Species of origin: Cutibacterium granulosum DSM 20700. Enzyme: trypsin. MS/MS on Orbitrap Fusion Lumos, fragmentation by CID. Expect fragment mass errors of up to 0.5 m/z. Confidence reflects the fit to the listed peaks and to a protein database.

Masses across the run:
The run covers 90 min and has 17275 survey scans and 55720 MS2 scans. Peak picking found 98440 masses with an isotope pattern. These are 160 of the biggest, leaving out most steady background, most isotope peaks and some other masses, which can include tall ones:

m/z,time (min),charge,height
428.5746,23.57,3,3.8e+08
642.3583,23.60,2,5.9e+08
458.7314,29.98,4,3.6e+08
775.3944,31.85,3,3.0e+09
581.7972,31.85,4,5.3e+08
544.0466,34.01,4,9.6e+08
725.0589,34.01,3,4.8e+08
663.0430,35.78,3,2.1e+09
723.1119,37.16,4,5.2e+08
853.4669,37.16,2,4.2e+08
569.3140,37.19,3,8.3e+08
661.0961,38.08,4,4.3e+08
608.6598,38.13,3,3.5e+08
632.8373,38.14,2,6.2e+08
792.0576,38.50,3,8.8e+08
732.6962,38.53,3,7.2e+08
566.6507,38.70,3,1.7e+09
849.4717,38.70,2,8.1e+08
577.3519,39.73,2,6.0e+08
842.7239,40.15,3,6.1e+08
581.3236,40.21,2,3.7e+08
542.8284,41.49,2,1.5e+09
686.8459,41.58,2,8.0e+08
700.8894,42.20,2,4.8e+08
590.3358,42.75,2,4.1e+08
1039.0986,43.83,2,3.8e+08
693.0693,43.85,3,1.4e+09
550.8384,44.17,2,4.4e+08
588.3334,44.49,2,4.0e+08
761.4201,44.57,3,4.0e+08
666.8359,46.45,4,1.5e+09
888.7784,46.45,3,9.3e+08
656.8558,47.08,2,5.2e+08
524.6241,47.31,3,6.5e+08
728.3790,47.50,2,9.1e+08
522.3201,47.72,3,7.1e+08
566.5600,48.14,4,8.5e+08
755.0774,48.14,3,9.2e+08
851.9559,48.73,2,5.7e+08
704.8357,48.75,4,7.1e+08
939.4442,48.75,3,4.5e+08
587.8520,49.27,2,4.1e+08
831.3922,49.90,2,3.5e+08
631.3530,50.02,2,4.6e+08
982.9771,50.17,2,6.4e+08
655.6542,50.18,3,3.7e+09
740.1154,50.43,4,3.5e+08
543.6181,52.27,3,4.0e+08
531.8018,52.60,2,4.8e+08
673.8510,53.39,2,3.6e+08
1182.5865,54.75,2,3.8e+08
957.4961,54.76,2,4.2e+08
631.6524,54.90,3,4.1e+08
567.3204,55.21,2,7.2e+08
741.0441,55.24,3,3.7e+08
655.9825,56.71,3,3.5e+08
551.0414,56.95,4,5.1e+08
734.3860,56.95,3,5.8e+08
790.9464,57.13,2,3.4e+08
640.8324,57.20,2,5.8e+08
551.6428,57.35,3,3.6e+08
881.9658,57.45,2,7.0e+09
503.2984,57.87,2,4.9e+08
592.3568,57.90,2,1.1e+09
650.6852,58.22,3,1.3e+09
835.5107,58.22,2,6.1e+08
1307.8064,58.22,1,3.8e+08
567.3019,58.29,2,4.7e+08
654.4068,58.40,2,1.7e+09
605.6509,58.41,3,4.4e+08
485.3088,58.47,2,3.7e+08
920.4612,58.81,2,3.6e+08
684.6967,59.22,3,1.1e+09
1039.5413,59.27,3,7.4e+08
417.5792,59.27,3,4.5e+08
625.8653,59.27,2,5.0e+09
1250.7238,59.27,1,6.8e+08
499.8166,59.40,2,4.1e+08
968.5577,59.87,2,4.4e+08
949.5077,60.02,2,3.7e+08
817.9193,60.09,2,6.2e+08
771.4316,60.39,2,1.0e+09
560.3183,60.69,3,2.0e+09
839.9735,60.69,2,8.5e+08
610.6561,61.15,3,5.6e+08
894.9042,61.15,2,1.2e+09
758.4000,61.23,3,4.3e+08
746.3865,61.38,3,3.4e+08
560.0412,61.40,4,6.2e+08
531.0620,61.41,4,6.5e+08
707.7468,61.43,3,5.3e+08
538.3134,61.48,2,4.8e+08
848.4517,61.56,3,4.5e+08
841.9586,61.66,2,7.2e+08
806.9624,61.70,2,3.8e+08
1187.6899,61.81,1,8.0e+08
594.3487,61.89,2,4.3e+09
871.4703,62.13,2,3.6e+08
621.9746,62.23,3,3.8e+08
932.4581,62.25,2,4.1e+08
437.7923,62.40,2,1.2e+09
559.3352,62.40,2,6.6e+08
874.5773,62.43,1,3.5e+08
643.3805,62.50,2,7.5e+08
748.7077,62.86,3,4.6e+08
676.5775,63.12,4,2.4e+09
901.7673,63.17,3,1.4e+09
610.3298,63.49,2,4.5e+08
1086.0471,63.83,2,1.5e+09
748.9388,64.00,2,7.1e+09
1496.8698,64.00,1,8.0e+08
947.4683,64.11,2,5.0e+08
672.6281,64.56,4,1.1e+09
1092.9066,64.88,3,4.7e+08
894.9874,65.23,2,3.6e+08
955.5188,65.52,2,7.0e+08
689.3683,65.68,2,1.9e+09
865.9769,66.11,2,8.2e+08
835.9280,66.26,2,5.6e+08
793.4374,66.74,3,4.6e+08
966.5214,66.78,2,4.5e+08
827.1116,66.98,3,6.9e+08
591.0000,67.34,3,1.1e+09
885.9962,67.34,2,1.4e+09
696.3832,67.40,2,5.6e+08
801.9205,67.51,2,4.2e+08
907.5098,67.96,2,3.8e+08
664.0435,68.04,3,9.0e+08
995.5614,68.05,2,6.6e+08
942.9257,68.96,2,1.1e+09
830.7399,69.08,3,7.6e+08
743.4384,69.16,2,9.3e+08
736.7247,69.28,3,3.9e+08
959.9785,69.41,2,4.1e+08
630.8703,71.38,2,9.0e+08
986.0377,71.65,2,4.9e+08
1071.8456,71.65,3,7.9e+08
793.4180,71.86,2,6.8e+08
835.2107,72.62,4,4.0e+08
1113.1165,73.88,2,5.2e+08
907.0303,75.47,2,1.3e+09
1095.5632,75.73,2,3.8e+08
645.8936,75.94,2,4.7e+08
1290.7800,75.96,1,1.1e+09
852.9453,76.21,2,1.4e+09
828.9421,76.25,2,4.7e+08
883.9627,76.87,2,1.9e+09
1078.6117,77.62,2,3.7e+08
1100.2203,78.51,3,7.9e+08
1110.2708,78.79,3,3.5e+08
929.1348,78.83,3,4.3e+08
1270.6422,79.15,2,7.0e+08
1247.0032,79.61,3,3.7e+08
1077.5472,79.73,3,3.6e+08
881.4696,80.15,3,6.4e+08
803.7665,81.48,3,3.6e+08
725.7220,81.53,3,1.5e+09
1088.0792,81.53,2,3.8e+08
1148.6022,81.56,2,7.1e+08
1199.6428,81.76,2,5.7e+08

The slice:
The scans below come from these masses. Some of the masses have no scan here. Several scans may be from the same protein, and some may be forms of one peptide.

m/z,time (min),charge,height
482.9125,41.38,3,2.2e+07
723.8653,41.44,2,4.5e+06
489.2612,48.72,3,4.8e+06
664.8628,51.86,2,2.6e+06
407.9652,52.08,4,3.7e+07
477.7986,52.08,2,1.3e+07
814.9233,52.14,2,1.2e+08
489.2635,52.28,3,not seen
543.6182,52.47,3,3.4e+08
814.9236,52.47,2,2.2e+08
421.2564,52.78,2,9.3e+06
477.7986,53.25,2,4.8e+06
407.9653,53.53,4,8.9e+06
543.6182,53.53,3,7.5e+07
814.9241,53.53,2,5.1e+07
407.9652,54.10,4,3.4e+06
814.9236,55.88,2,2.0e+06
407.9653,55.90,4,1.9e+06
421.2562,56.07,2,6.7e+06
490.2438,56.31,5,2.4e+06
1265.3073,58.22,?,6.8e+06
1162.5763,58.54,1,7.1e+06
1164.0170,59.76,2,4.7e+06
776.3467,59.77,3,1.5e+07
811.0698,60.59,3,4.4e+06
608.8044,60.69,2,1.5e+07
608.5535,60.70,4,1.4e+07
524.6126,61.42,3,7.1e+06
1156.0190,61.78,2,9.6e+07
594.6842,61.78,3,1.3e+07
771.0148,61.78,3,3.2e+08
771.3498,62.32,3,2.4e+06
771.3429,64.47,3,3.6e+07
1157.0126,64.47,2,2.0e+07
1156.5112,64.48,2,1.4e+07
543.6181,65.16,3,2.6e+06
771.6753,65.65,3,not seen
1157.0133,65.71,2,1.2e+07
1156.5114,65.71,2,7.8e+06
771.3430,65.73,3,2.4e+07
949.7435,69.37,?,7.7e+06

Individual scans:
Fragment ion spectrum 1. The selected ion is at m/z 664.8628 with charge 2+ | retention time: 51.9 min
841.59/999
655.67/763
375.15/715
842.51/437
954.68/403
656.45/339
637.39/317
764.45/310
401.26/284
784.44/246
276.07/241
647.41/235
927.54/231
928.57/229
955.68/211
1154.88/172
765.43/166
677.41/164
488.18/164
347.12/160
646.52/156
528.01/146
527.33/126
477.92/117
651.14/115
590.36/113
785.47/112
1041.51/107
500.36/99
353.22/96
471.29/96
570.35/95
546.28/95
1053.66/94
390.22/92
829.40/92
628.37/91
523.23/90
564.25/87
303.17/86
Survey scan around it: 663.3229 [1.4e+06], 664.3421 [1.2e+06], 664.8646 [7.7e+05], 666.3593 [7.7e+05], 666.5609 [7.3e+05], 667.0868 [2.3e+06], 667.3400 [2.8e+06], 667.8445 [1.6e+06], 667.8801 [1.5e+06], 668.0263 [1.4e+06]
First choice: C(+57.02)DVLGFHVLLR (prob. 99%)
Interpreted peaks: 841.59 = y(7); 655.67 = precursor-H2O++; 375.15 = b(3); 842.51 = y(7) 13C; 954.68 = y(8); 637.39 = y(5); 401.26 = y(3); 784.44 = y(6); 276.07 = b(2); 955.68 = y(8) 13C; 488.18 = b(4); 347.12 = a(3); 527.33 = b(5)-H2O or y(9)++; 477.92 = y(8)++; 785.47 = y(6) 13C; 1041.51 = b(9); 500.36 = y(4); 1053.66 = y(9); 829.40 = b(7)

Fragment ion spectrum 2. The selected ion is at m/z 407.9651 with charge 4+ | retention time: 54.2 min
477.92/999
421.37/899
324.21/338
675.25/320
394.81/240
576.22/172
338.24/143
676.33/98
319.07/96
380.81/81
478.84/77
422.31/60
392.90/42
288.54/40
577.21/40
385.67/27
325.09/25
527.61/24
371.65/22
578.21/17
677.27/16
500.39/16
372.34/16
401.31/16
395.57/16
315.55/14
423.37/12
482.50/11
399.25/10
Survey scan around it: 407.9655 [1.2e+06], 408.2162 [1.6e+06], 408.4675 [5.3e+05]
Compared with scan 1, this peptide measures about 300.12 Da heavier. Recurring here: that scan's y(8)++. Shifted by that mass: scan 1's b(2) to 576.22 (b(4) here), b(3) to 675.25 (b(5) here).
First choice: YHC(+57.02)DVLGFHVLLR (prob. 99%)
Interpreted peaks: 477.92 = y(8)++; 421.37 = y(7)++; 675.25 = b(5); 394.81 = b(6)++; 576.22 = b(4); 338.24 = b(5)++; 676.33 = b(5) 13C; 319.07 = y(8)+++ or y(5)++; 392.90 = y(6)++; 288.54 = b(4)++; 577.21 = b(4) 13C; 385.67 = b(6)-H2O++; 527.61 = y(9)++

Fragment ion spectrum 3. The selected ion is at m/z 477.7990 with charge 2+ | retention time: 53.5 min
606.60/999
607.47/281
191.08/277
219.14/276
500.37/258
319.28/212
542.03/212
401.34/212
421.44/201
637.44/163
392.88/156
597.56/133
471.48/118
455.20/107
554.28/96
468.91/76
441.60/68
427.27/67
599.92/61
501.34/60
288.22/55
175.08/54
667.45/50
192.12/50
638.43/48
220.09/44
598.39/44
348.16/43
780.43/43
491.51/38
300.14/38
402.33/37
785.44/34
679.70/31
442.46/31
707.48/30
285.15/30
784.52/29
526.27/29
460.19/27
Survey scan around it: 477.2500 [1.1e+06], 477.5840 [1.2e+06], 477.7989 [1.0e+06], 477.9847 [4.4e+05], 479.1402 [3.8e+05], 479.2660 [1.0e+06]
Compared with scan 1, this peptide measures about 374.13 Da lighter. The peaks in common include scan 1's y(3), y(4), y(5) and y(6). Moved by the same mass: scan 1's b(7) to 455.20 (b(4) here), b(9) to 667.45 (b(6) here).
First choice: LGFHVLLR (prob. 99%)
Interpreted peaks: 500.37 = y(4); 319.28 = y(5)++; 401.34 = y(3); 421.44 = y(7)++; 637.44 = y(5); 392.88 = y(6)++; 455.20 = b(4); 554.28 = b(5); 468.91 = precursor-H2O++; 427.27 = a(4); 501.34 = y(4) 13C; 288.22 = y(2); 175.08 = y(1); 667.45 = b(6); 638.43 = y(5) 13C; 780.43 = b(7); 300.14 = b(3)-H2O; 402.33 = y(3) 13C; 784.52 = y(6)

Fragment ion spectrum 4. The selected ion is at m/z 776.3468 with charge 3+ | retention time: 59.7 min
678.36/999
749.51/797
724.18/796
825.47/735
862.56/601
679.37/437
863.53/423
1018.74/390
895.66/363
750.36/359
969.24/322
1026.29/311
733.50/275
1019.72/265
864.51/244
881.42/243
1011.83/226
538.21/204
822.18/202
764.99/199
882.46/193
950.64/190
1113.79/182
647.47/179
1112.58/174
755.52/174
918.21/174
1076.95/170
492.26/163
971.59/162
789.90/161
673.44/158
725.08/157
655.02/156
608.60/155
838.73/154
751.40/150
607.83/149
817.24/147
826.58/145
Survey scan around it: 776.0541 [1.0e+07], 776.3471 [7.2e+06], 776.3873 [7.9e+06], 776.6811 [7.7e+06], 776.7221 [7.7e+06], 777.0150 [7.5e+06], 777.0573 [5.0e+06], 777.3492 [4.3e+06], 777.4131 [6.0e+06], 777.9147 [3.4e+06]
First choice: M(+15.99)ENFNNDPFAC(+57.02)VDHVGFAVK (prob. 90%)
Interpreted peaks: 724.18 = y(13)++; 895.66 = y(16)++; 969.24 = y(17)++; 1026.29 = y(18)++; 881.42 = b(7); 538.21 = b(4); 971.59 = y(9); 838.73 = y(15)++

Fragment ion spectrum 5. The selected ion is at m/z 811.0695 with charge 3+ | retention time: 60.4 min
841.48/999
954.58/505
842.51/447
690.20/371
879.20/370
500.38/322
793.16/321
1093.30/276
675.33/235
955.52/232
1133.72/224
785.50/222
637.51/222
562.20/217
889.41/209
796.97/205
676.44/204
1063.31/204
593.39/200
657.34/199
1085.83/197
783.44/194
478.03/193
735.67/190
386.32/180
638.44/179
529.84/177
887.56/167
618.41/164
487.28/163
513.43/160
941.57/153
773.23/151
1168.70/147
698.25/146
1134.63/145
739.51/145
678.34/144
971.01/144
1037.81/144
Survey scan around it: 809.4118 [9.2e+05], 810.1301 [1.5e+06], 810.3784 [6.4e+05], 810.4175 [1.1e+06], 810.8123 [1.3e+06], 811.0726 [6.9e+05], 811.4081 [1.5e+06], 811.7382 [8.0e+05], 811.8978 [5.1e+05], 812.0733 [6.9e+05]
Relative to scan 2, this peptide measures about 802.36 Da heavier. The peaks in common include scan 2's y(8)++. Moved by the same mass, divided by the ion's charge: that scan's b(4)++ to 690.20 (b(11)++ here), b(5)++ to 739.51 (b(12)++ here).
First choice: DMDEAIKYHC(+57.02)DVLGFHVLLR (prob. 99%)
Interpreted peaks: 841.48 = y(7); 954.58 = y(8); 842.51 = y(7) 13C; 690.20 = b(11)++; 879.20 = y(14)++; 500.38 = y(4); 1093.30 = y(18)++; 675.33 = b(6); 955.52 = y(8) 13C; 637.51 = y(5); 562.20 = b(5); 657.34 = b(6)-H2O; 478.03 = y(8)++; 1168.70 = y(10); 739.51 = b(12)++; 971.01 = y(16)++

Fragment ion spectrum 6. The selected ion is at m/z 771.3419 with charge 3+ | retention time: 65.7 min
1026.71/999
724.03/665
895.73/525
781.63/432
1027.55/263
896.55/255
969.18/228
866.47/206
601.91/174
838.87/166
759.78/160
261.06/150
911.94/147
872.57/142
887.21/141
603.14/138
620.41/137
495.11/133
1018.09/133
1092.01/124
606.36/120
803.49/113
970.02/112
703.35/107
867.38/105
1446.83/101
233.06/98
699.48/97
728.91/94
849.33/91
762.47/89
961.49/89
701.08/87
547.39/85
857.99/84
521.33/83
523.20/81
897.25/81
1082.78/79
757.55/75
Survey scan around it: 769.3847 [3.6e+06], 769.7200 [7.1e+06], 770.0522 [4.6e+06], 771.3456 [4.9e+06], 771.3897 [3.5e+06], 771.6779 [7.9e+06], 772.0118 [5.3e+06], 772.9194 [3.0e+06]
First choice: MENFNN(+0.98)DPFAC(+57.02)VDHVGFAVK (prob. 50%); else MEN(+0.98)FNNDPFAC(+57.02)VDHVGFAVK (prob. 35%); else MENFN(+0.98)NDPFAC(+57.02)VDHVGFAVK (prob. 10%)
Interpreted peaks for the leading candidate: 1026.71 = y(18)++; 724.03 = y(13)++; 895.73 = y(16)++; 781.63 = y(14)++; 866.47 = b(7); 601.91 = y(11)++; 838.87 = y(15)++; 261.06 = b(2); 872.57 = y(8); 887.21 = y(16)-H2O++ or b(15)-H2O++; 620.41 = y(6); 867.38 = b(7) 13C; 1446.83 = y(13); 233.06 = a(2) or y(4)++; 849.33 = b(7)-NH3; 521.33 = y(5); 757.55 = y(7)

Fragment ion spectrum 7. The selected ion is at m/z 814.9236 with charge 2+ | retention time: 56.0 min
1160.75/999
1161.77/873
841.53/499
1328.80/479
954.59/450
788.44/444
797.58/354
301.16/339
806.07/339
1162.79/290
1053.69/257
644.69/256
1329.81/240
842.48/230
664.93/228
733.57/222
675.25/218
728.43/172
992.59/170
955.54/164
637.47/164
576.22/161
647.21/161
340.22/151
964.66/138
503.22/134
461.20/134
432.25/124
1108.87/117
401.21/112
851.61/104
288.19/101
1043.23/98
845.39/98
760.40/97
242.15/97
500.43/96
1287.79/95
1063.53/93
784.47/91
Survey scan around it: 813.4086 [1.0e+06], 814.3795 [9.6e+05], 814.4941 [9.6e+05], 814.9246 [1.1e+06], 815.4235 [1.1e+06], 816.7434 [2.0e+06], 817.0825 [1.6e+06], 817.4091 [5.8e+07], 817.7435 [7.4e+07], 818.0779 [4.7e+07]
Relative to scan 1, the neutral mass is about 300.12 Da heavier. The peaks in common include that scan's y(3), y(4), y(5), y(6), y(7), y(8) and y(9). Shifted by that mass: scan 1's b(2) to 576.22 (b(4) here), b(3) to 675.25 (b(5) here), b(4) to 788.44 (b(6) here).
First choice: YHC(+57.02)DVLGFHVLLR (prob. 99%)
Interpreted peaks: 841.53 = y(7); 1328.80 = y(11); 954.59 = y(8); 788.44 = b(6); 301.16 = b(2); 806.07 = precursor-H2O++; 1053.69 = y(9); 1329.81 = y(11) 13C; 842.48 = y(7) 13C; 664.93 = y(11)++; 733.57 = y(12)++; 675.25 = b(5); 992.59 = b(8); 955.54 = y(8) 13C; 637.47 = y(5); 576.22 = b(4); 647.21 = a(5); 461.20 = b(3); 401.21 = y(3); 288.19 = y(2); 845.39 = b(7); 760.40 = a(6); 500.43 = y(4); 784.47 = y(6)

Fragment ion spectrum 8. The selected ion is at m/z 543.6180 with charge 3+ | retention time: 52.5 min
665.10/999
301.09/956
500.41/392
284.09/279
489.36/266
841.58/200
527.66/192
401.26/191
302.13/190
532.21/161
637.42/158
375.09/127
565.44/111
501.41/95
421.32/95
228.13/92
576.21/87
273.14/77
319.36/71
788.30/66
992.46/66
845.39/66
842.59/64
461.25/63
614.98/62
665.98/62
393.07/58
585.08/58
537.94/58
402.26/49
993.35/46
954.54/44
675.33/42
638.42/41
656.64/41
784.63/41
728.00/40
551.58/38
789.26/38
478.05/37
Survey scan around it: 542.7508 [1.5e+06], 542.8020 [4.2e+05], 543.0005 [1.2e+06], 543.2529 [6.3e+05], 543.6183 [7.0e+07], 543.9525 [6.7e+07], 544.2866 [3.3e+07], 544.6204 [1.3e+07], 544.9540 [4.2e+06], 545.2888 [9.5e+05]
Same neutral mass as scan 7, at another charge, but 3 min earlier. Recurring here: that scan's b(8), y(3), y(4), y(5), y(6), y(7), y(8) and y(11)++.
First choice: YHC(+57.02)DVLGFHVLLR (prob. 99%)
Interpreted peaks: 665.10 = y(11)++; 301.09 = b(2); 500.41 = y(4); 284.09 = b(2)-NH3; 489.36 = y(12)+++; 841.58 = y(7); 527.66 = y(9)++; 401.26 = y(3); 637.42 = y(5); 565.44 = b(9)++; 501.41 = y(4) 13C; 421.32 = y(7)++; 576.21 = b(4); 273.14 = a(2); 319.36 = y(5)++; 788.30 = b(6); 992.46 = b(8); 845.39 = b(7); 842.59 = y(7) 13C; 461.25 = b(3); 614.98 = b(10)++; 585.08 = y(10)++; 402.26 = y(3) 13C; 993.35 = b(8) 13C; 954.54 = y(8); 675.33 = b(5); 638.42 = y(5) 13C; 784.63 = y(6); 728.00 = b(12)++; 789.26 = b(6) 13C; 478.05 = y(8)++

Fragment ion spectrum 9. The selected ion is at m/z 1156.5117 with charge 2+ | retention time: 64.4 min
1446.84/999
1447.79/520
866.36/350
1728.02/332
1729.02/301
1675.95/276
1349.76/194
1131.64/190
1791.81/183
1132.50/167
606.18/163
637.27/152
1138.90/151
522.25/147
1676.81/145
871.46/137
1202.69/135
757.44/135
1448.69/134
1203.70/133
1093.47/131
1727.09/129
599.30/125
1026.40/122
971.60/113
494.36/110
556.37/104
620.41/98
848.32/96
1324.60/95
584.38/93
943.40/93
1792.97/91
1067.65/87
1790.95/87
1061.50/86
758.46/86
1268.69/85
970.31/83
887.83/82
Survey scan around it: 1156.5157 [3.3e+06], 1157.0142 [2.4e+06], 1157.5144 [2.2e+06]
First choice: MENFN(+0.98)NDPFAC(+57.02)VDHVGFAVK (prob. 80%); else MENFNN(+0.98)DPFAC(+57.02)VDHVGFAVK (prob. 10%)
Interpreted peaks for the leading candidate: 1446.84 = y(13); 1447.79 = y(13) 13C; 866.36 = b(7); 1675.95 = y(15); 1349.76 = y(12); 1131.64 = y(10); 1791.81 = b(15); 1132.50 = y(10) 13C; 637.27 = b(5); 522.25 = b(4); 1676.81 = y(15) 13C; 1202.69 = y(11); 757.44 = y(7); 1093.47 = b(9)-NH3; 971.60 = y(9); 494.36 = a(4); 620.41 = y(6); 848.32 = b(7)-H2O; 1324.60 = b(11)-NH3; 1792.97 = b(15) 13C; 1790.95 = y(16); 758.46 = y(7) 13C

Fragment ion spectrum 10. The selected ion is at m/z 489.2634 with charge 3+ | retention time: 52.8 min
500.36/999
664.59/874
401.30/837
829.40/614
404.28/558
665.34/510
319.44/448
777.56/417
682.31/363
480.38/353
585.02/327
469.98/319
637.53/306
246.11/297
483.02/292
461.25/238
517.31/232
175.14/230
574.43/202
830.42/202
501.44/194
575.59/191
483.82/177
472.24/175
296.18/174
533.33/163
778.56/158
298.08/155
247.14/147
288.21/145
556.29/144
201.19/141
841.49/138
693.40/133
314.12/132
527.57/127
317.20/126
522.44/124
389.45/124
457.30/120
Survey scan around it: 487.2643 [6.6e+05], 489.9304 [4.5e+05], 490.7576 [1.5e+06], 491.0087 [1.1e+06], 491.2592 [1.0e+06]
Against scan 1, this peptide measures about 137.06 Da heavier. The peaks in common include that scan's y(3), y(4), y(5) and y(7).
First choice: HC(+57.02)DVLGFHVLLR (prob. 99%)
Interpreted peaks: 500.36 = y(4); 401.30 = y(3); 829.40 = b(7); 665.34 = y(11)++; 682.31 = b(6); 585.02 = y(10)++; 637.53 = y(5); 175.14 = y(1); 830.42 = b(7) 13C; 501.44 = y(4) 13C; 533.33 = b(9)++; 298.08 = b(2); 288.21 = y(2); 201.19 = y(3)++; 841.49 = y(7); 527.57 = y(9)++

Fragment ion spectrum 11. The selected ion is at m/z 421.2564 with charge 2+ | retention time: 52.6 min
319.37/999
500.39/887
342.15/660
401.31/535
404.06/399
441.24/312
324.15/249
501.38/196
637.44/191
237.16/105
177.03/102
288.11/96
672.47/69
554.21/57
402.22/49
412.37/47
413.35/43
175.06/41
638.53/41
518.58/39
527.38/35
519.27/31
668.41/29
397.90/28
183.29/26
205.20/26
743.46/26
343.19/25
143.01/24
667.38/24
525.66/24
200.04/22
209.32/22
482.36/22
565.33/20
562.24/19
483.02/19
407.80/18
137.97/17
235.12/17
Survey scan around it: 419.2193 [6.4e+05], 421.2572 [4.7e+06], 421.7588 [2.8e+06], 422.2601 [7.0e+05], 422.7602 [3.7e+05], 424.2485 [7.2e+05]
Against scan 3, the neutral mass is about 113.09 Da lighter. Recurring here: that scan's y(1), y(2), y(3), y(4), y(5) and y(5)++. Shifted by that mass: scan 3's b(4) to 342.15 (b(3) here), b(5) to 441.24 (b(4) here), b(6) to 554.21 (b(5) here), b(7) to 667.38 (b(6) here).
First choice: GFHVLLR (prob. 99%)
Interpreted peaks: 319.37 = y(5)++; 500.39 = y(4); 342.15 = b(3); 401.31 = y(3); 441.24 = b(4); 324.15 = b(3)-H2O; 501.38 = y(4) 13C; 637.44 = y(5); 177.03 = a(2); 288.11 = y(2); 554.21 = b(5); 402.22 = y(3) 13C; 412.37 = precursor-H2O++; 175.06 = y(1); 638.53 = y(5) 13C; 205.20 = b(2); 667.38 = b(6); 482.36 = y(4)-H2O

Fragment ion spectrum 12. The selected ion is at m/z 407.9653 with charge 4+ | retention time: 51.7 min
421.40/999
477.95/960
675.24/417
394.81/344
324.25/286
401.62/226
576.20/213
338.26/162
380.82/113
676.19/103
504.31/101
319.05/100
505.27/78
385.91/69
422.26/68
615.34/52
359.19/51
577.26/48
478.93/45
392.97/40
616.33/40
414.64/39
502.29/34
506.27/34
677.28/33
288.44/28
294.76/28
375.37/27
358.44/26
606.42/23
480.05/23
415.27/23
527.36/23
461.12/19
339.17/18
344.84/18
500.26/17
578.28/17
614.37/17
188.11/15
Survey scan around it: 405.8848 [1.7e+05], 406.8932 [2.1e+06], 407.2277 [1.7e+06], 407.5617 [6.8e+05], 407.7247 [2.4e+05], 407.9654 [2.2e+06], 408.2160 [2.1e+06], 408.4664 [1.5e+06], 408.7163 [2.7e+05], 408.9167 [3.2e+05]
The same neutral mass as scan 8, in a different charge state. Recurring here: that scan's b(3), b(4), b(5), y(7)++, y(8)++ and y(9)++.
First choice: YHC(+57.02)DVLGFHVLLR (prob. 99%)
Interpreted peaks: 421.40 = y(7)++; 477.95 = y(8)++; 675.24 = b(5); 394.81 = b(6)++; 576.20 = b(4); 338.26 = b(5)++; 676.19 = b(5) 13C; 319.05 = y(8)+++ or y(5)++; 577.26 = b(4) 13C; 392.97 = y(6)++; 527.36 = y(9)++; 461.12 = b(3)

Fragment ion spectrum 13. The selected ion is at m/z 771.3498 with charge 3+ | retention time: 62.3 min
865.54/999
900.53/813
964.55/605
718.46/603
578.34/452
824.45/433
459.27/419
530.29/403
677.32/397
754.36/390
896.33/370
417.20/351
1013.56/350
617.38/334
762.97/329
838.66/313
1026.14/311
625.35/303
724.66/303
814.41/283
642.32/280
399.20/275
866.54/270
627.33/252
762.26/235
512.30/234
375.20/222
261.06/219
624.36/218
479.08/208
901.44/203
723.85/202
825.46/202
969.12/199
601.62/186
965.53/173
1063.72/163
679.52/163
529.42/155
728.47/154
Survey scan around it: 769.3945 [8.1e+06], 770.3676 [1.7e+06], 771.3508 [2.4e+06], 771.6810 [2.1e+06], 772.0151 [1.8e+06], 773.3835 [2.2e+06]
First choice: MENFNNDPFAC(+57.02)VDHVGFAVK at M+1 (prob. 75%)
Interpreted peaks: 865.54 = b(7); 896.33 = b(15)++; 838.66 = y(15)++; 1026.14 = y(18)++; 866.54 = b(7) 13C; 375.20 = b(3); 261.06 = b(2); 723.85 = y(13)++; 969.12 = y(17)++; 601.62 = y(11)++

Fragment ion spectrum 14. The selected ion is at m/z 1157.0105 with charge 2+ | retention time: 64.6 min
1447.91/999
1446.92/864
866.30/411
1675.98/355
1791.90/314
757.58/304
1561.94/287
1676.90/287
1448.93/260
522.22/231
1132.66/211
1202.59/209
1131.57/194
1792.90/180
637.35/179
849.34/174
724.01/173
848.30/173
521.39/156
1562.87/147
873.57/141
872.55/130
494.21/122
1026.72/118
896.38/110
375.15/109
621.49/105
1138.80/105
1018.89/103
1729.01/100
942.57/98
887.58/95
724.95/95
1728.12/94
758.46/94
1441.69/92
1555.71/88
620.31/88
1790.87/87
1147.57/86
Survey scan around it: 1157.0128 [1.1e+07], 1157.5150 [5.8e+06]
First choice: MENFN(+0.98)NDPFAC(+57.02)VDHVGFAVK at M+1 (prob. 65%); else MENFNN(+0.98)DPFAC(+57.02)VDHVGFAVK at M+1 (prob. 20%)
Interpreted peaks for the leading candidate: 1446.92 = y(13); 866.30 = b(7); 1675.98 = y(15); 1791.90 = b(15); 757.58 = y(7); 1561.94 = y(14); 1676.90 = y(15) 13C; 522.22 = b(4); 1202.59 = y(11); 1131.57 = y(10); 1792.90 = b(15) 13C; 637.35 = b(5); 849.34 = b(7)-NH3; 724.01 = y(13)++; 848.30 = b(7)-H2O; 521.39 = y(5); 1562.87 = y(14) 13C; 872.55 = y(8); 494.21 = a(4); 1026.72 = y(18)++; 896.38 = y(16)++ or b(15)++; 375.15 = b(3); 758.46 = y(7) 13C; 1555.71 = b(13); 620.31 = b(5)-NH3 or y(6); 1790.87 = y(16); 1147.57 = precursor-H2O++

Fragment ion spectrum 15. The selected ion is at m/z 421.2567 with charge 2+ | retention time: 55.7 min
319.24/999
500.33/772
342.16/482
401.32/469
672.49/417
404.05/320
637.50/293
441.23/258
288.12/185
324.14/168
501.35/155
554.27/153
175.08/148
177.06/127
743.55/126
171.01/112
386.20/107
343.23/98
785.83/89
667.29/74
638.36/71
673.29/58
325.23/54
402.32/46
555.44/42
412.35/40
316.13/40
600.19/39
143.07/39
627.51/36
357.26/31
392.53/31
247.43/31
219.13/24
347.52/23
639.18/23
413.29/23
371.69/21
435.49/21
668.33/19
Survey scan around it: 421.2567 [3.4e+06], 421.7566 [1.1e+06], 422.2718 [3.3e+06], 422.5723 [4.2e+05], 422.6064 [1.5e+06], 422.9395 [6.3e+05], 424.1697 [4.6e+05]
The same precursor as scan 11, but 3 min later. Recurring here: that scan's b(5), b(6), y(1), y(2), y(3), y(4), y(5) and y(5)++.
First choice: GFHVLLR (prob. 99%)
Interpreted peaks: 319.24 = y(5)++; 500.33 = y(4); 342.16 = b(3); 401.32 = y(3); 637.50 = y(5); 441.23 = b(4); 288.12 = y(2); 324.14 = b(3)-H2O; 501.35 = y(4) 13C; 554.27 = b(5); 175.08 = y(1); 177.06 = a(2); 667.29 = b(6); 638.36 = y(5) 13C; 402.32 = y(3) 13C; 555.44 = b(5) 13C; 412.35 = precursor-H2O++; 668.33 = b(6) 13C

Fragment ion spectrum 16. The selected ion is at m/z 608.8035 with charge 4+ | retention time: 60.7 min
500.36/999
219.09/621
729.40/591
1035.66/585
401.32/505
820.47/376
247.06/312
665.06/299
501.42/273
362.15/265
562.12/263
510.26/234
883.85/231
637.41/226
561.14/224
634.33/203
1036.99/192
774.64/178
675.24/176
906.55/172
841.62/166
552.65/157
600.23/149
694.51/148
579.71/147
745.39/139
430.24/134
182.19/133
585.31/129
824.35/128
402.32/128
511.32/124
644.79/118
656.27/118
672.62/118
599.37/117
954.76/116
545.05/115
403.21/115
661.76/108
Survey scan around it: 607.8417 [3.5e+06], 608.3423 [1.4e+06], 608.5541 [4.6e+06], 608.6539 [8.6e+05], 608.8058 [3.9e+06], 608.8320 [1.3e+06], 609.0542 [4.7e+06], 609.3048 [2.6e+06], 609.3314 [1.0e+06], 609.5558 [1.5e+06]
First choice: DMDEAIKYHC(+57.02)DVLGFHVLLR at M+1 (prob. 99%)
Interpreted peaks: 500.36 = y(4); 219.09 = a(2); 729.40 = y(18)+++; 1035.66 = y(17)++ or y(9)-H2O; 401.32 = y(3); 247.06 = b(2); 665.06 = y(11)++; 501.42 = y(4) 13C; 362.15 = b(3); 562.12 = b(5); 637.41 = y(5); 675.24 = b(6); 841.62 = y(7); 585.31 = y(10)++; 824.35 = b(14)++; 644.79 = b(16)+++

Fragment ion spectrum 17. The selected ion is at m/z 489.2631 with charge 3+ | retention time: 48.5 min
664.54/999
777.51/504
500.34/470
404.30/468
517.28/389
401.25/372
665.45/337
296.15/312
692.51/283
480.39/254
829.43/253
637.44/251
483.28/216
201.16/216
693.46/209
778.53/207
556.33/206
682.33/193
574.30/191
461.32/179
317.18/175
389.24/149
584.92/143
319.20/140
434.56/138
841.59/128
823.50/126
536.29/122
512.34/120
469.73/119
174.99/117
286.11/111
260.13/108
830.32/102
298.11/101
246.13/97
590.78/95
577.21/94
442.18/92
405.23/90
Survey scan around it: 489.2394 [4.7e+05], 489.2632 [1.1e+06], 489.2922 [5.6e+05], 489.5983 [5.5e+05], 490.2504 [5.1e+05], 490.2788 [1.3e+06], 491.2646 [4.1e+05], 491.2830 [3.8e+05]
The same precursor as scan 10, but 4 min earlier. The peaks in common include that scan's b(6), b(7), y(3), y(3)++, y(4), y(5), y(7) and y(10)++.
First choice: HC(+57.02)DVLGFHVLLR (prob. 99%)
Interpreted peaks: 500.34 = y(4); 401.25 = y(3); 829.43 = b(7); 637.44 = y(5); 201.16 = y(3)++; 682.33 = b(6); 584.92 = y(10)++; 319.20 = y(5)++ or y(8)+++; 841.59 = y(7); 512.34 = b(4); 830.32 = b(7) 13C; 298.11 = b(2)

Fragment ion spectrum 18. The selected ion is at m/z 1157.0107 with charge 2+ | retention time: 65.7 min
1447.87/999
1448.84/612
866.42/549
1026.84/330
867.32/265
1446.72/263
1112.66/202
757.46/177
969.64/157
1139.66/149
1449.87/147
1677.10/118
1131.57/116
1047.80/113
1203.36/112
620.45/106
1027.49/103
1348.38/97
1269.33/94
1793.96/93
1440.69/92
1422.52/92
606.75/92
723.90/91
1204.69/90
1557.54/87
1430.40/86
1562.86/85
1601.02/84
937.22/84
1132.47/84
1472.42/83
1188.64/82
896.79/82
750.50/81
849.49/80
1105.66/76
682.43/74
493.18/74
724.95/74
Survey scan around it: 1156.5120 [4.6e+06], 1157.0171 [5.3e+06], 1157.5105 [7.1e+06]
First choice: MENFNN(+0.98)DPFAC(+57.02)VDHVGFAVK at M+1 (prob. 40%); else MENFN(+0.98)NDPFAC(+57.02)VDHVGFAVK at M+1 (prob. 40%)
Interpreted peaks for the leading candidate: 866.42 = b(7); 1026.84 = y(18)++; 867.32 = b(7) 13C; 1446.72 = y(13); 757.46 = y(7); 969.64 = y(17)++; 1131.57 = y(10); 620.45 = y(6); 1440.69 = b(12); 1422.52 = b(12)-H2O; 723.90 = y(13)++; 1132.47 = y(10) 13C; 849.49 = b(7)-NH3

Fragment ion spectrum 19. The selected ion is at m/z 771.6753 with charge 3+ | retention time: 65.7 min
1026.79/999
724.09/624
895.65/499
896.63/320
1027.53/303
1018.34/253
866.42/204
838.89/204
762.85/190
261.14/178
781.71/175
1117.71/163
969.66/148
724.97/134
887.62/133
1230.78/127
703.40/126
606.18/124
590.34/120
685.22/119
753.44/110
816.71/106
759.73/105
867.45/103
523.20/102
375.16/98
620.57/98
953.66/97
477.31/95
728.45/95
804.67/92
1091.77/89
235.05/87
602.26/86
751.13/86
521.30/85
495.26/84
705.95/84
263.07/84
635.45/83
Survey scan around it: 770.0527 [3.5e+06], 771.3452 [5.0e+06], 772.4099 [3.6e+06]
First choice: MENFNN(+0.98)DPFAC(+57.02)VDHVGFAVK at M+1 (prob. 65%); else MENFN(+0.98)NDPFAC(+57.02)VDHVGFAVK at M+1 (prob. 10%); else MEN(+0.98)FNN(+0.98)DPFAC(+57.02)VDHVGFAVK (prob. 10%)
Interpreted peaks for the leading candidate: 1026.79 = y(18)++; 724.09 = y(13)++; 866.42 = b(7); 838.89 = y(15)++; 261.14 = b(2); 781.71 = y(14)++; 969.66 = y(17)++; 867.45 = b(7) 13C; 375.16 = b(3); 620.57 = y(6); 602.26 = y(11)++ or y(6)-H2O; 751.13 = b(6); 521.30 = y(5)

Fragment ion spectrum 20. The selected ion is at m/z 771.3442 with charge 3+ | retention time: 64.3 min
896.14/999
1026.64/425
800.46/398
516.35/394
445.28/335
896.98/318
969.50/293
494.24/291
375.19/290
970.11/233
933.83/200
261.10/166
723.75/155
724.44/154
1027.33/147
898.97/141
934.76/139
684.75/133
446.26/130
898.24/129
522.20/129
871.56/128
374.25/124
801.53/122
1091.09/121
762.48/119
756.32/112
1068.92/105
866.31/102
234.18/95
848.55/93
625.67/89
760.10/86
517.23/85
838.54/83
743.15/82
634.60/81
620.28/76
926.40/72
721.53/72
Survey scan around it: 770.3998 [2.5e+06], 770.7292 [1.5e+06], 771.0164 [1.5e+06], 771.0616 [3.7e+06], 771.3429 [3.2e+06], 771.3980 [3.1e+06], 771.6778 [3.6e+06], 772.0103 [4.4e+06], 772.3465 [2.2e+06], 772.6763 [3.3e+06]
Relative to scan 4, the neutral mass is about 15.01 Da lighter. Shared peaks include scan 4's y(13)++, y(16)++, y(17)++ and y(18)++. Moved by the same mass: scan 4's b(7) to 866.31.
First choice: MENFN(+0.98)NDPFAC(+57.02)VDHVGFAVK (prob. 55%); else MENFNN(+0.98)DPFAC(+57.02)VDHVGFAVK (prob. 30%)
Interpreted peaks for the leading candidate: 896.14 = y(16)++; 1026.64 = y(18)++; 969.50 = y(17)++; 494.24 = a(4); 375.19 = b(3); 261.10 = b(2); 723.75 = y(13)++; 684.75 = y(18)+++; 522.20 = b(4); 1091.09 = y(19)++; 866.31 = b(7)

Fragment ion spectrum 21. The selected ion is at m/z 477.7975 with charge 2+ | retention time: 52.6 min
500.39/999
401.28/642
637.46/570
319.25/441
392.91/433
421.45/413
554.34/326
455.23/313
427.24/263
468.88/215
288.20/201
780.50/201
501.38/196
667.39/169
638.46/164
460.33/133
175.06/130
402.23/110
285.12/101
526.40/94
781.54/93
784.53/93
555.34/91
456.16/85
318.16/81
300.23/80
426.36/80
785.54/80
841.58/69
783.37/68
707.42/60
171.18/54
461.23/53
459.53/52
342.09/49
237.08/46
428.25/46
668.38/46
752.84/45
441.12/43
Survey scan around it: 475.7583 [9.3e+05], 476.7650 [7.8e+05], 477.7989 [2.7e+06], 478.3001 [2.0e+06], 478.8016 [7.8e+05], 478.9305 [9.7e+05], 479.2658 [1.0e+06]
The same precursor as scan 3. The peaks in common include that scan's y(2), y(3), y(4), y(5), y(5)++, y(6), y(6)++ and y(7)++.
First choice: LGFHVLLR (prob. 99%)
Interpreted peaks: 500.39 = y(4); 401.28 = y(3); 637.46 = y(5); 319.25 = y(5)++; 392.91 = y(6)++; 421.45 = y(7)++; 554.34 = b(5); 455.23 = b(4); 427.24 = a(4); 468.88 = precursor-H2O++; 288.20 = y(2); 780.50 = b(7); 501.38 = y(4) 13C; 667.39 = b(6); 638.46 = y(5) 13C; 175.06 = y(1); 402.23 = y(3) 13C; 781.54 = b(7) 13C; 784.53 = y(6); 555.34 = b(5) 13C; 456.16 = b(4) 13C; 318.16 = b(3); 300.23 = b(3)-H2O; 841.58 = y(7); 171.18 = b(2); 668.38 = b(6) 13C

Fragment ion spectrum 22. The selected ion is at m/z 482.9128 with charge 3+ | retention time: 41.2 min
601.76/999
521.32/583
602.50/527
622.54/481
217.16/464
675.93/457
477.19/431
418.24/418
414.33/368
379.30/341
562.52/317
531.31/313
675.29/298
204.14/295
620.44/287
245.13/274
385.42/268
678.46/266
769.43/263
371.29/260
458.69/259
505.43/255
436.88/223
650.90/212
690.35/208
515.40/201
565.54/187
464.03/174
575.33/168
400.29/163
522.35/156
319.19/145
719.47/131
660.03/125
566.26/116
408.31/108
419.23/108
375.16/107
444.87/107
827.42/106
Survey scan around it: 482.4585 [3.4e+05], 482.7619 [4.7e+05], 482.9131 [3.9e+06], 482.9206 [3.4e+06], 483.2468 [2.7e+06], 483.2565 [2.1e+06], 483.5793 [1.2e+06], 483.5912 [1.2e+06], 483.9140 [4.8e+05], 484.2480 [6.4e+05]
First choice: PFAC(+57.02)VDHVGFAVK (prob. 99%)
Interpreted peaks: 601.76 = y(11)++ or b(11)++; 521.32 = y(5); 217.16 = a(2); 477.19 = precursor-H2O+++; 414.33 = b(7)++; 379.30 = y(7)++; 675.29 = y(12)++; 620.44 = y(6); 245.13 = b(2); 436.88 = y(8)++; 650.90 = b(12)++; 690.35 = b(6); 464.03 = b(8)++; 575.33 = b(5); 522.35 = y(5) 13C; 827.42 = b(7)

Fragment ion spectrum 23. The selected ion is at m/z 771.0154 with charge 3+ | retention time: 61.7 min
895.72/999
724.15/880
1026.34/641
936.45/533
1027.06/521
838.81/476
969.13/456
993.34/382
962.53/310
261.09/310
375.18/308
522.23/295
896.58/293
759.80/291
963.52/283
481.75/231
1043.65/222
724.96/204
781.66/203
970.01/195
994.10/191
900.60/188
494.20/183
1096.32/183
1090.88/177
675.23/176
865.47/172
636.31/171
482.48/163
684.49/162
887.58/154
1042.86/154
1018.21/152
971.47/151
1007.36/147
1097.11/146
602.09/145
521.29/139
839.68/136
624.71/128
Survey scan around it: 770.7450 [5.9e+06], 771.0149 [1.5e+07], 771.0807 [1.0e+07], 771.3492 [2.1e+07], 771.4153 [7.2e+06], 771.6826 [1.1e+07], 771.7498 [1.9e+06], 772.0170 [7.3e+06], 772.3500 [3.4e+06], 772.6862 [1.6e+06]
Relative to scan 4, this peptide measures about 15.99 Da lighter. Recurring here: that scan's y(9), y(13)++, y(15)++, y(17)++ and y(18)++. Moved by the same mass: that scan's b(4) to 522.23, b(7) to 865.47.
First choice: MENFNNDPFAC(+57.02)VDHVGFAVK (prob. 99%)
Interpreted peaks: 895.72 = y(16)++ or b(15)++; 724.15 = y(13)++; 1026.34 = y(18)++; 838.81 = y(15)++; 969.13 = y(17)++; 962.53 = b(8); 261.09 = b(2); 375.18 = b(3); 522.23 = b(4); 781.66 = y(14)++; 494.20 = a(4); 1090.88 = y(19)++; 675.23 = y(12)++; 865.47 = b(7); 636.31 = b(5); 684.49 = y(18)+++; 971.47 = y(9); 602.09 = y(11)++; 521.29 = y(5)

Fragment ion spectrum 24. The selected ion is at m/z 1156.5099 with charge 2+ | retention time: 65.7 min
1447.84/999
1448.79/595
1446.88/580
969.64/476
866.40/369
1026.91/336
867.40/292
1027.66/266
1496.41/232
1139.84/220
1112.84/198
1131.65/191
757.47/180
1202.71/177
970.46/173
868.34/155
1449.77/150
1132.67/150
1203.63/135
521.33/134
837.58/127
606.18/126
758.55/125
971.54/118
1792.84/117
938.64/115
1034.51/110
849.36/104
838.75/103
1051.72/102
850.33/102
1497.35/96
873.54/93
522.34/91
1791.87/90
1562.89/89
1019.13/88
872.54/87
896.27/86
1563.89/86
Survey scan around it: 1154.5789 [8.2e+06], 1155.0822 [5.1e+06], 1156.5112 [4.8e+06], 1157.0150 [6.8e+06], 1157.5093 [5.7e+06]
First choice: MENFN(+0.98)NDPFAC(+57.02)VDHVGFAVK (prob. 55%); else MENFNN(+0.98)DPFAC(+57.02)VDHVGFAVK (prob. 25%); else MEN(+0.98)FNNDPFAC(+57.02)VDHVGFAVK (prob. 10%)
Interpreted peaks for the leading candidate: 1446.88 = y(13); 969.64 = y(17)++; 866.40 = b(7); 1026.91 = y(18)++; 1131.65 = y(10); 757.47 = y(7); 1202.71 = y(11); 1132.67 = y(10) 13C; 1203.63 = y(11) 13C; 521.33 = y(5); 1792.84 = b(15) 13C; 849.36 = b(7)-NH3; 1791.87 = b(15); 872.54 = y(8)

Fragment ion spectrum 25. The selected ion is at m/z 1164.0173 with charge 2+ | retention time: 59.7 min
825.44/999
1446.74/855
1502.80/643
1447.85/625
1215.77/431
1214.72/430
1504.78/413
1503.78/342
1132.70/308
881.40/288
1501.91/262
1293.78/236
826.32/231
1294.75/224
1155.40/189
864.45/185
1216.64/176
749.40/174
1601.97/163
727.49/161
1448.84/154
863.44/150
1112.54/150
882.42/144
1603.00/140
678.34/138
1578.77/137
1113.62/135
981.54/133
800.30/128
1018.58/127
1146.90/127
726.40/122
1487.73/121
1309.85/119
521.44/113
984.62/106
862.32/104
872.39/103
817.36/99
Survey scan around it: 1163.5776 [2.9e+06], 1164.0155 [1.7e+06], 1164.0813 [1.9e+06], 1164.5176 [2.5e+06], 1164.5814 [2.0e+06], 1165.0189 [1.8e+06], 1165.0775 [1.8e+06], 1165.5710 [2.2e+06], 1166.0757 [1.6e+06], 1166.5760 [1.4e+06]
First choice: M(+15.99)ENFNNDPFAC(+57.02)VDHVGFAVK (prob. 60%)
Interpreted peaks: 1446.74 = y(13); 1447.85 = y(13) 13C; 881.40 = b(7); 864.45 = b(7)-NH3; 749.40 = b(6)-NH3; 863.44 = b(7)-H2O; 882.42 = b(7) 13C; 521.44 = y(5); 872.39 = y(8)

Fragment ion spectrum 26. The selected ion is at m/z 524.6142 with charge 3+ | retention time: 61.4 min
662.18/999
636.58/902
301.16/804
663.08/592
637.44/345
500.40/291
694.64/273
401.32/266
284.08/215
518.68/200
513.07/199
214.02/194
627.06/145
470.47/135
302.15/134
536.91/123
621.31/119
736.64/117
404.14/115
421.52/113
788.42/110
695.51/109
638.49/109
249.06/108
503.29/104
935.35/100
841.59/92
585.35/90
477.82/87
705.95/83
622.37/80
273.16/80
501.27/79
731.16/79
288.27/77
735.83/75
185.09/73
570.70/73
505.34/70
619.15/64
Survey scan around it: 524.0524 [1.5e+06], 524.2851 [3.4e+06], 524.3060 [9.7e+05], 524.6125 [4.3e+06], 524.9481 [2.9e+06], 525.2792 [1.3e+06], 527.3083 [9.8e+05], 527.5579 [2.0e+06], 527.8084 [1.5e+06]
Compared with scan 12, the neutral mass is about 57.01 Da lighter. Recurring here: that scan's y(7)++ and y(8)++. Shifted by that mass: that scan's b(3) to 404.14.
First choice: YHCDVLGFHVLLR (prob. 99%)
Interpreted peaks: 636.58 = y(11)++; 301.16 = b(2); 637.44 = y(5); 500.40 = y(4); 401.32 = y(3); 470.47 = y(12)+++; 536.91 = b(9)++; 404.14 = b(3); 421.52 = y(7)++; 788.42 = b(7); 638.49 = y(5) 13C; 935.35 = b(8); 841.59 = y(7); 477.82 = y(8)++; 273.16 = a(2); 288.27 = y(2)

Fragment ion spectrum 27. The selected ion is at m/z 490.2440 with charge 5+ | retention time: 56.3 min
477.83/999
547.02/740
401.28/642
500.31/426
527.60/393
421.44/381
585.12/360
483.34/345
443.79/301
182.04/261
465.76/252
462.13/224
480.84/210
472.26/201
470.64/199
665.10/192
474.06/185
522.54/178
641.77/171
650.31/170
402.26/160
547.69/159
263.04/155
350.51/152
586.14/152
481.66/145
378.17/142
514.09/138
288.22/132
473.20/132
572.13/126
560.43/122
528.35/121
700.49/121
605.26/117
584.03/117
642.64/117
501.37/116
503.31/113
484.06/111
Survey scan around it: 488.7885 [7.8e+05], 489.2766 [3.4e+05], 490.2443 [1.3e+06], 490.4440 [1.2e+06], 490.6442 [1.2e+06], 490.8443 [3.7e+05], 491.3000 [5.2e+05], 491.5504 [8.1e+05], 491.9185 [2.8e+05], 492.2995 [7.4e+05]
Compared with scan 7, the neutral mass is about 818.35 Da heavier. The peaks in common include scan 7's y(2), y(3), y(4) and y(11)++.
First choice: DM(+15.99)DEAIKYHC(+57.02)DVLGFHVLLR (prob. 99%)
Interpreted peaks: 477.83 = y(8)++; 401.28 = y(3); 500.31 = y(4); 527.60 = y(9)++; 585.12 = y(10)++; 443.79 = y(11)+++; 665.10 = y(11)++; 402.26 = y(3) 13C; 263.04 = b(2); 378.17 = b(3); 288.22 = y(2); 560.43 = b(9)++; 501.37 = y(4) 13C

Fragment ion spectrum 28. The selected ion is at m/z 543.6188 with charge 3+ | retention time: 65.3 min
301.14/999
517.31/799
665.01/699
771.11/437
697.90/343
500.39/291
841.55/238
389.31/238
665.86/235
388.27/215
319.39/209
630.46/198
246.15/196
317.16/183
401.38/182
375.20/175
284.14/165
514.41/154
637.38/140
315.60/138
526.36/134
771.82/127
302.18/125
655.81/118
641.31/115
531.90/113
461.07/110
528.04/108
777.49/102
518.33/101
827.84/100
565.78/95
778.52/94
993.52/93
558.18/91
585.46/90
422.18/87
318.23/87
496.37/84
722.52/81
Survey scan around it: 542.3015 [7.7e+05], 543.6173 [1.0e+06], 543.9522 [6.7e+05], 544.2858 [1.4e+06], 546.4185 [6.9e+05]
The same neutral mass as scan 7, at another charge, but 9 min later. The peaks in common include scan 7's b(2), b(3), y(3), y(4), y(5), y(7) and y(11)++.
First choice: YHC(+57.02)DVLGFHVLLR (prob. 99%)
Interpreted peaks: 301.14 = b(2); 665.01 = y(11)++; 500.39 = y(4); 841.55 = y(7); 319.39 = y(5)++; 401.38 = y(3); 637.38 = y(5); 461.07 = b(3); 558.18 = b(4)-H2O

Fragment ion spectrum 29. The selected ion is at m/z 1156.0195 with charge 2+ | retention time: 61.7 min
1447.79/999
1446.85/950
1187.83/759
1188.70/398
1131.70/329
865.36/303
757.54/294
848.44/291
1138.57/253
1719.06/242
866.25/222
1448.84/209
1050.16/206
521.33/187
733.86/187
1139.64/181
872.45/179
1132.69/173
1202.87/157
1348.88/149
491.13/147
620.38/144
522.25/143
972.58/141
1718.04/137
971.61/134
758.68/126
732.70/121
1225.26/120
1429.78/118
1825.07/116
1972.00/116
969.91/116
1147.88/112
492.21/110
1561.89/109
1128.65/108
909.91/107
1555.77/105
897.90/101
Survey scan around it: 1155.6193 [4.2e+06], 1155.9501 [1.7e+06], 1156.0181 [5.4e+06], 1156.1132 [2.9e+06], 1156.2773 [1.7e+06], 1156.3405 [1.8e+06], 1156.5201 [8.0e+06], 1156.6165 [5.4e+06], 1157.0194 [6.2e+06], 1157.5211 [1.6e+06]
Same neutral mass as scan 23, in a different charge state and at about the same time. The peaks in common include that scan's b(7), y(5) and y(9).
First choice: MENFNNDPFAC(+57.02)VDHVGFAVK (prob. 99%)
Interpreted peaks: 1447.79 = y(13) 13C; 1446.85 = y(13); 1131.70 = y(10); 865.36 = b(7); 757.54 = y(7); 848.44 = b(7)-NH3; 521.33 = y(5); 872.45 = y(8); 1132.69 = y(10) 13C; 1202.87 = y(11); 620.38 = y(6); 971.61 = y(9); 758.68 = y(7) 13C; 1429.78 = y(13)-NH3; 1147.88 = precursor-NH3++; 1561.89 = y(14)

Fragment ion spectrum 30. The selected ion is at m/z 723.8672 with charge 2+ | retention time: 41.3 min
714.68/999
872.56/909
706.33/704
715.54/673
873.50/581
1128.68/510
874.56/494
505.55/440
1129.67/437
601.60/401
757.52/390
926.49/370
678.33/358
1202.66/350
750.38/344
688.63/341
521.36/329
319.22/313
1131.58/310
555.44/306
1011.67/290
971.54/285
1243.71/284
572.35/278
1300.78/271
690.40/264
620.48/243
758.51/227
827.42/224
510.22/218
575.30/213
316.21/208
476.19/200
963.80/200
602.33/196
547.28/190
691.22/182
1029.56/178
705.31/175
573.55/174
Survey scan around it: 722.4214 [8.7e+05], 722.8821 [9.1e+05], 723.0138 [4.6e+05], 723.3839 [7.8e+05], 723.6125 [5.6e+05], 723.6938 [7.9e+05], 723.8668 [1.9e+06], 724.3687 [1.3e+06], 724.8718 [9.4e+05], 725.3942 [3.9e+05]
The same neutral mass as scan 22, at another charge and at about the same time. The peaks in common include scan 22's b(5), b(6), b(7), y(5) and y(6).
First choice: PFAC(+57.02)VDHVGFAVK (prob. 99%)
Interpreted peaks: 714.68 = precursor-H2O++; 872.56 = y(8); 873.50 = y(8) 13C; 757.52 = y(7); 926.49 = b(8); 1202.66 = y(11); 521.36 = y(5); 1131.58 = y(10); 971.54 = y(9); 1300.78 = b(12); 690.40 = b(6); 620.48 = y(6); 758.51 = y(7) 13C; 827.42 = b(7); 575.30 = b(5); 316.21 = b(3); 476.19 = b(4); 547.28 = a(5)

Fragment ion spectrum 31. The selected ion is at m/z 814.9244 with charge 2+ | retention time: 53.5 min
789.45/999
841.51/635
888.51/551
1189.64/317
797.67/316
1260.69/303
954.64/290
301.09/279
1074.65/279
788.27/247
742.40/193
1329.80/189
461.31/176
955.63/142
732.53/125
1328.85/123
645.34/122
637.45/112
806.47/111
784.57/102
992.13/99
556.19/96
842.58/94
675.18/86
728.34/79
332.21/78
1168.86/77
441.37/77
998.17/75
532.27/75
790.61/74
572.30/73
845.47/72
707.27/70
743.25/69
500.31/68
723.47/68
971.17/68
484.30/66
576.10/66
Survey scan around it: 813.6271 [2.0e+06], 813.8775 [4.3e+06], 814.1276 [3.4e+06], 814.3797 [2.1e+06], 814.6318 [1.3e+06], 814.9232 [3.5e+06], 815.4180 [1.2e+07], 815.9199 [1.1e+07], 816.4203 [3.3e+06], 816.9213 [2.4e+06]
Same neutral mass as scan 28, at another charge, but 12 min earlier. Shared peaks include scan 28's b(2), b(3), y(4), y(5) and y(7).
First choice: YHC(+57.02)DVLGFHVLLR (prob. 99%)
Interpreted peaks: 841.51 = y(7); 954.64 = y(8); 301.09 = b(2); 788.27 = b(6); 461.31 = b(3); 955.63 = y(8) 13C; 1328.85 = y(11); 637.45 = y(5); 784.57 = y(6); 842.58 = y(7) 13C; 675.18 = b(5); 1168.86 = y(10); 845.47 = b(7); 500.31 = y(4)

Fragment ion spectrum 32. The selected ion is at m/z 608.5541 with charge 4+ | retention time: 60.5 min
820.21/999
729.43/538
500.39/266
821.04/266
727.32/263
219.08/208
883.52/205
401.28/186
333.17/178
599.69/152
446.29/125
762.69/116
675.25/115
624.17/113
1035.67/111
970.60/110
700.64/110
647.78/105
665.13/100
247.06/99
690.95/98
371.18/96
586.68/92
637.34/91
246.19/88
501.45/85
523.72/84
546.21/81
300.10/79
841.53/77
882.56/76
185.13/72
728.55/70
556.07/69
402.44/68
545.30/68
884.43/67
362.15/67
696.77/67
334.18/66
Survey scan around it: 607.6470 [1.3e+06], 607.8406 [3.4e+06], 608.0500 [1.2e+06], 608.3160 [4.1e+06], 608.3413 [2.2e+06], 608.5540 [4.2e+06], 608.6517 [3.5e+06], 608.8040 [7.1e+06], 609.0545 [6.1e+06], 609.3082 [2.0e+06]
The same neutral mass as scan 5, in a different charge state and at about the same time. The peaks in common include that scan's b(6), y(4), y(5) and y(7).
First choice: DMDEAIKYHC(+57.02)DVLGFHVLLR (prob. 99%)
Interpreted peaks: 729.43 = y(18)+++; 500.39 = y(4); 219.08 = a(2); 401.28 = y(3); 675.25 = b(6); 1035.67 = y(17)++ or y(9)-H2O; 647.78 = y(16)+++; 665.13 = y(11)++; 247.06 = b(2); 690.95 = y(17)+++; 586.68 = y(14)+++; 637.34 = y(5); 246.19 = b(4)++; 501.45 = y(4) 13C; 841.53 = y(7); 402.44 = y(3) 13C; 362.15 = b(3)

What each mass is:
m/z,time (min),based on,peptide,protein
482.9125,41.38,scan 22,PFAC(+57.02)VDHVGFAVK,Methylmalonyl-CoA epimerase (U1FEA6)
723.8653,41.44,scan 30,PFAC(+57.02)VDHVGFAVK,Methylmalonyl-CoA epimerase (U1FEA6)
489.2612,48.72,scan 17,HC(+57.02)DVLGFHVLLR,Methylmalonyl-CoA epimerase (U1FEA6)
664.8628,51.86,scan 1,C(+57.02)DVLGFHVLLR,Methylmalonyl-CoA epimerase (U1FEA6)
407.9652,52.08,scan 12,YHC(+57.02)DVLGFHVLLR,Methylmalonyl-CoA epimerase (U1FEA6)
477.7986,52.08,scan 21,LGFHVLLR,Methylmalonyl-CoA epimerase (U1FEA6)
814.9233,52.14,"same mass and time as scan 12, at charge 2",YHC(+57.02)DVLGFHVLLR,Methylmalonyl-CoA epimerase (U1FEA6)
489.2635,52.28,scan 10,HC(+57.02)DVLGFHVLLR,Methylmalonyl-CoA epimerase (U1FEA6)
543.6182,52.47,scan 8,YHC(+57.02)DVLGFHVLLR,Methylmalonyl-CoA epimerase (U1FEA6)
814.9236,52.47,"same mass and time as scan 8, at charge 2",YHC(+57.02)DVLGFHVLLR,Methylmalonyl-CoA epimerase (U1FEA6)
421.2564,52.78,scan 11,GFHVLLR,Methylmalonyl-CoA epimerase (U1FEA6)
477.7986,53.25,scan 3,LGFHVLLR,Methylmalonyl-CoA epimerase (U1FEA6)
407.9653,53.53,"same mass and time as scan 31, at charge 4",YHC(+57.02)DVLGFHVLLR,Methylmalonyl-CoA epimerase (U1FEA6)
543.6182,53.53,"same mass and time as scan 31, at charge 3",YHC(+57.02)DVLGFHVLLR,Methylmalonyl-CoA epimerase (U1FEA6)
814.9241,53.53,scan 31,YHC(+57.02)DVLGFHVLLR,Methylmalonyl-CoA epimerase (U1FEA6)
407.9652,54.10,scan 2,YHC(+57.02)DVLGFHVLLR,Methylmalonyl-CoA epimerase (U1FEA6)
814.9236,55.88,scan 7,YHC(+57.02)DVLGFHVLLR,Methylmalonyl-CoA epimerase (U1FEA6)
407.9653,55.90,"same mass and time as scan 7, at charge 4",YHC(+57.02)DVLGFHVLLR,Methylmalonyl-CoA epimerase (U1FEA6)
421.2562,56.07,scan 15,GFHVLLR,Methylmalonyl-CoA epimerase (U1FEA6)
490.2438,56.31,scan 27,DM(+15.99)DEAIKYHC(+57.02)DVLGFHVLLR,Methylmalonyl-CoA epimerase (U1FEA6)
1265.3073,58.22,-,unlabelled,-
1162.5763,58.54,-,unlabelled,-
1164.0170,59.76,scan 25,M(+15.99)ENFNNDPFAC(+57.02)VDHVGFAVK (uncertain),"Methylmalonyl-CoA epimerase (U1FEA6), if the peptide is right"
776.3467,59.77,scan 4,M(+15.99)ENFNNDPFAC(+57.02)VDHVGFAVK,Methylmalonyl-CoA epimerase (U1FEA6)
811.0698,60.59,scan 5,DMDEAIKYHC(+57.02)DVLGFHVLLR,Methylmalonyl-CoA epimerase (U1FEA6)
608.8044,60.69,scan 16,DMDEAIKYHC(+57.02)DVLGFHVLLR at M+1,Methylmalonyl-CoA epimerase (U1FEA6)
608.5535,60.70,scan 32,DMDEAIKYHC(+57.02)DVLGFHVLLR,Methylmalonyl-CoA epimerase (U1FEA6)
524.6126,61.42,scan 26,YHCDVLGFHVLLR,Methylmalonyl-CoA epimerase (U1FEA6)
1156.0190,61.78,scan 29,MENFNNDPFAC(+57.02)VDHVGFAVK,Methylmalonyl-CoA epimerase (U1FEA6)
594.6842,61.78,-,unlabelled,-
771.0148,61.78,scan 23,MENFNNDPFAC(+57.02)VDHVGFAVK,Methylmalonyl-CoA epimerase (U1FEA6)
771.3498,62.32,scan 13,MENFNNDPFAC(+57.02)VDHVGFAVK at M+1 (uncertain),"Methylmalonyl-CoA epimerase (U1FEA6), if the peptide is right"
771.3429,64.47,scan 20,MENFN(+0.98)NDPFAC(+57.02)VDHVGFAVK (site uncertain),Methylmalonyl-CoA epimerase (U1FEA6)
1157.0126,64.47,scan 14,MENFN(+0.98)NDPFAC(+57.02)VDHVGFAVK at M+1 (uncertain),Methylmalonyl-CoA epimerase (U1FEA6)
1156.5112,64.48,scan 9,MENFN(+0.98)NDPFAC(+57.02)VDHVGFAVK (site uncertain),Methylmalonyl-CoA epimerase (U1FEA6)
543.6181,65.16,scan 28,YHC(+57.02)DVLGFHVLLR,Methylmalonyl-CoA epimerase (U1FEA6)
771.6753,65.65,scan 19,MENFNN(+0.98)DPFAC(+57.02)VDHVGFAVK at M+1 (modification uncertain),Methylmalonyl-CoA epimerase (U1FEA6)
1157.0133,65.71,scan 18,MENFNN(+0.98)DPFAC(+57.02)VDHVGFAVK at M+1 (only a guess),"Methylmalonyl-CoA epimerase (U1FEA6), if the peptide is right"
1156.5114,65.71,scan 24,MENFN(+0.98)NDPFAC(+57.02)VDHVGFAVK (site uncertain),Methylmalonyl-CoA epimerase (U1FEA6)
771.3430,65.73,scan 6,MENFNN(+0.98)DPFAC(+57.02)VDHVGFAVK (site uncertain),Methylmalonyl-CoA epimerase (U1FEA6)
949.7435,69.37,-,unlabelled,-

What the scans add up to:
- Scans 1, 2, 3, 4, 5, 6, 7, 8, 9, 10, 11, 12, 14, 15, 16, 17, 19, 20, 21, 22, 23, 24, 26, 27, 28, 29, 30, 31 and 32: 8 peptides of Methylmalonyl-CoA epimerase (H641_01898, U1FEA6). These scans cover residues 1-40 of its 154 residues. Scans 13, 18 and 25 may belong here too.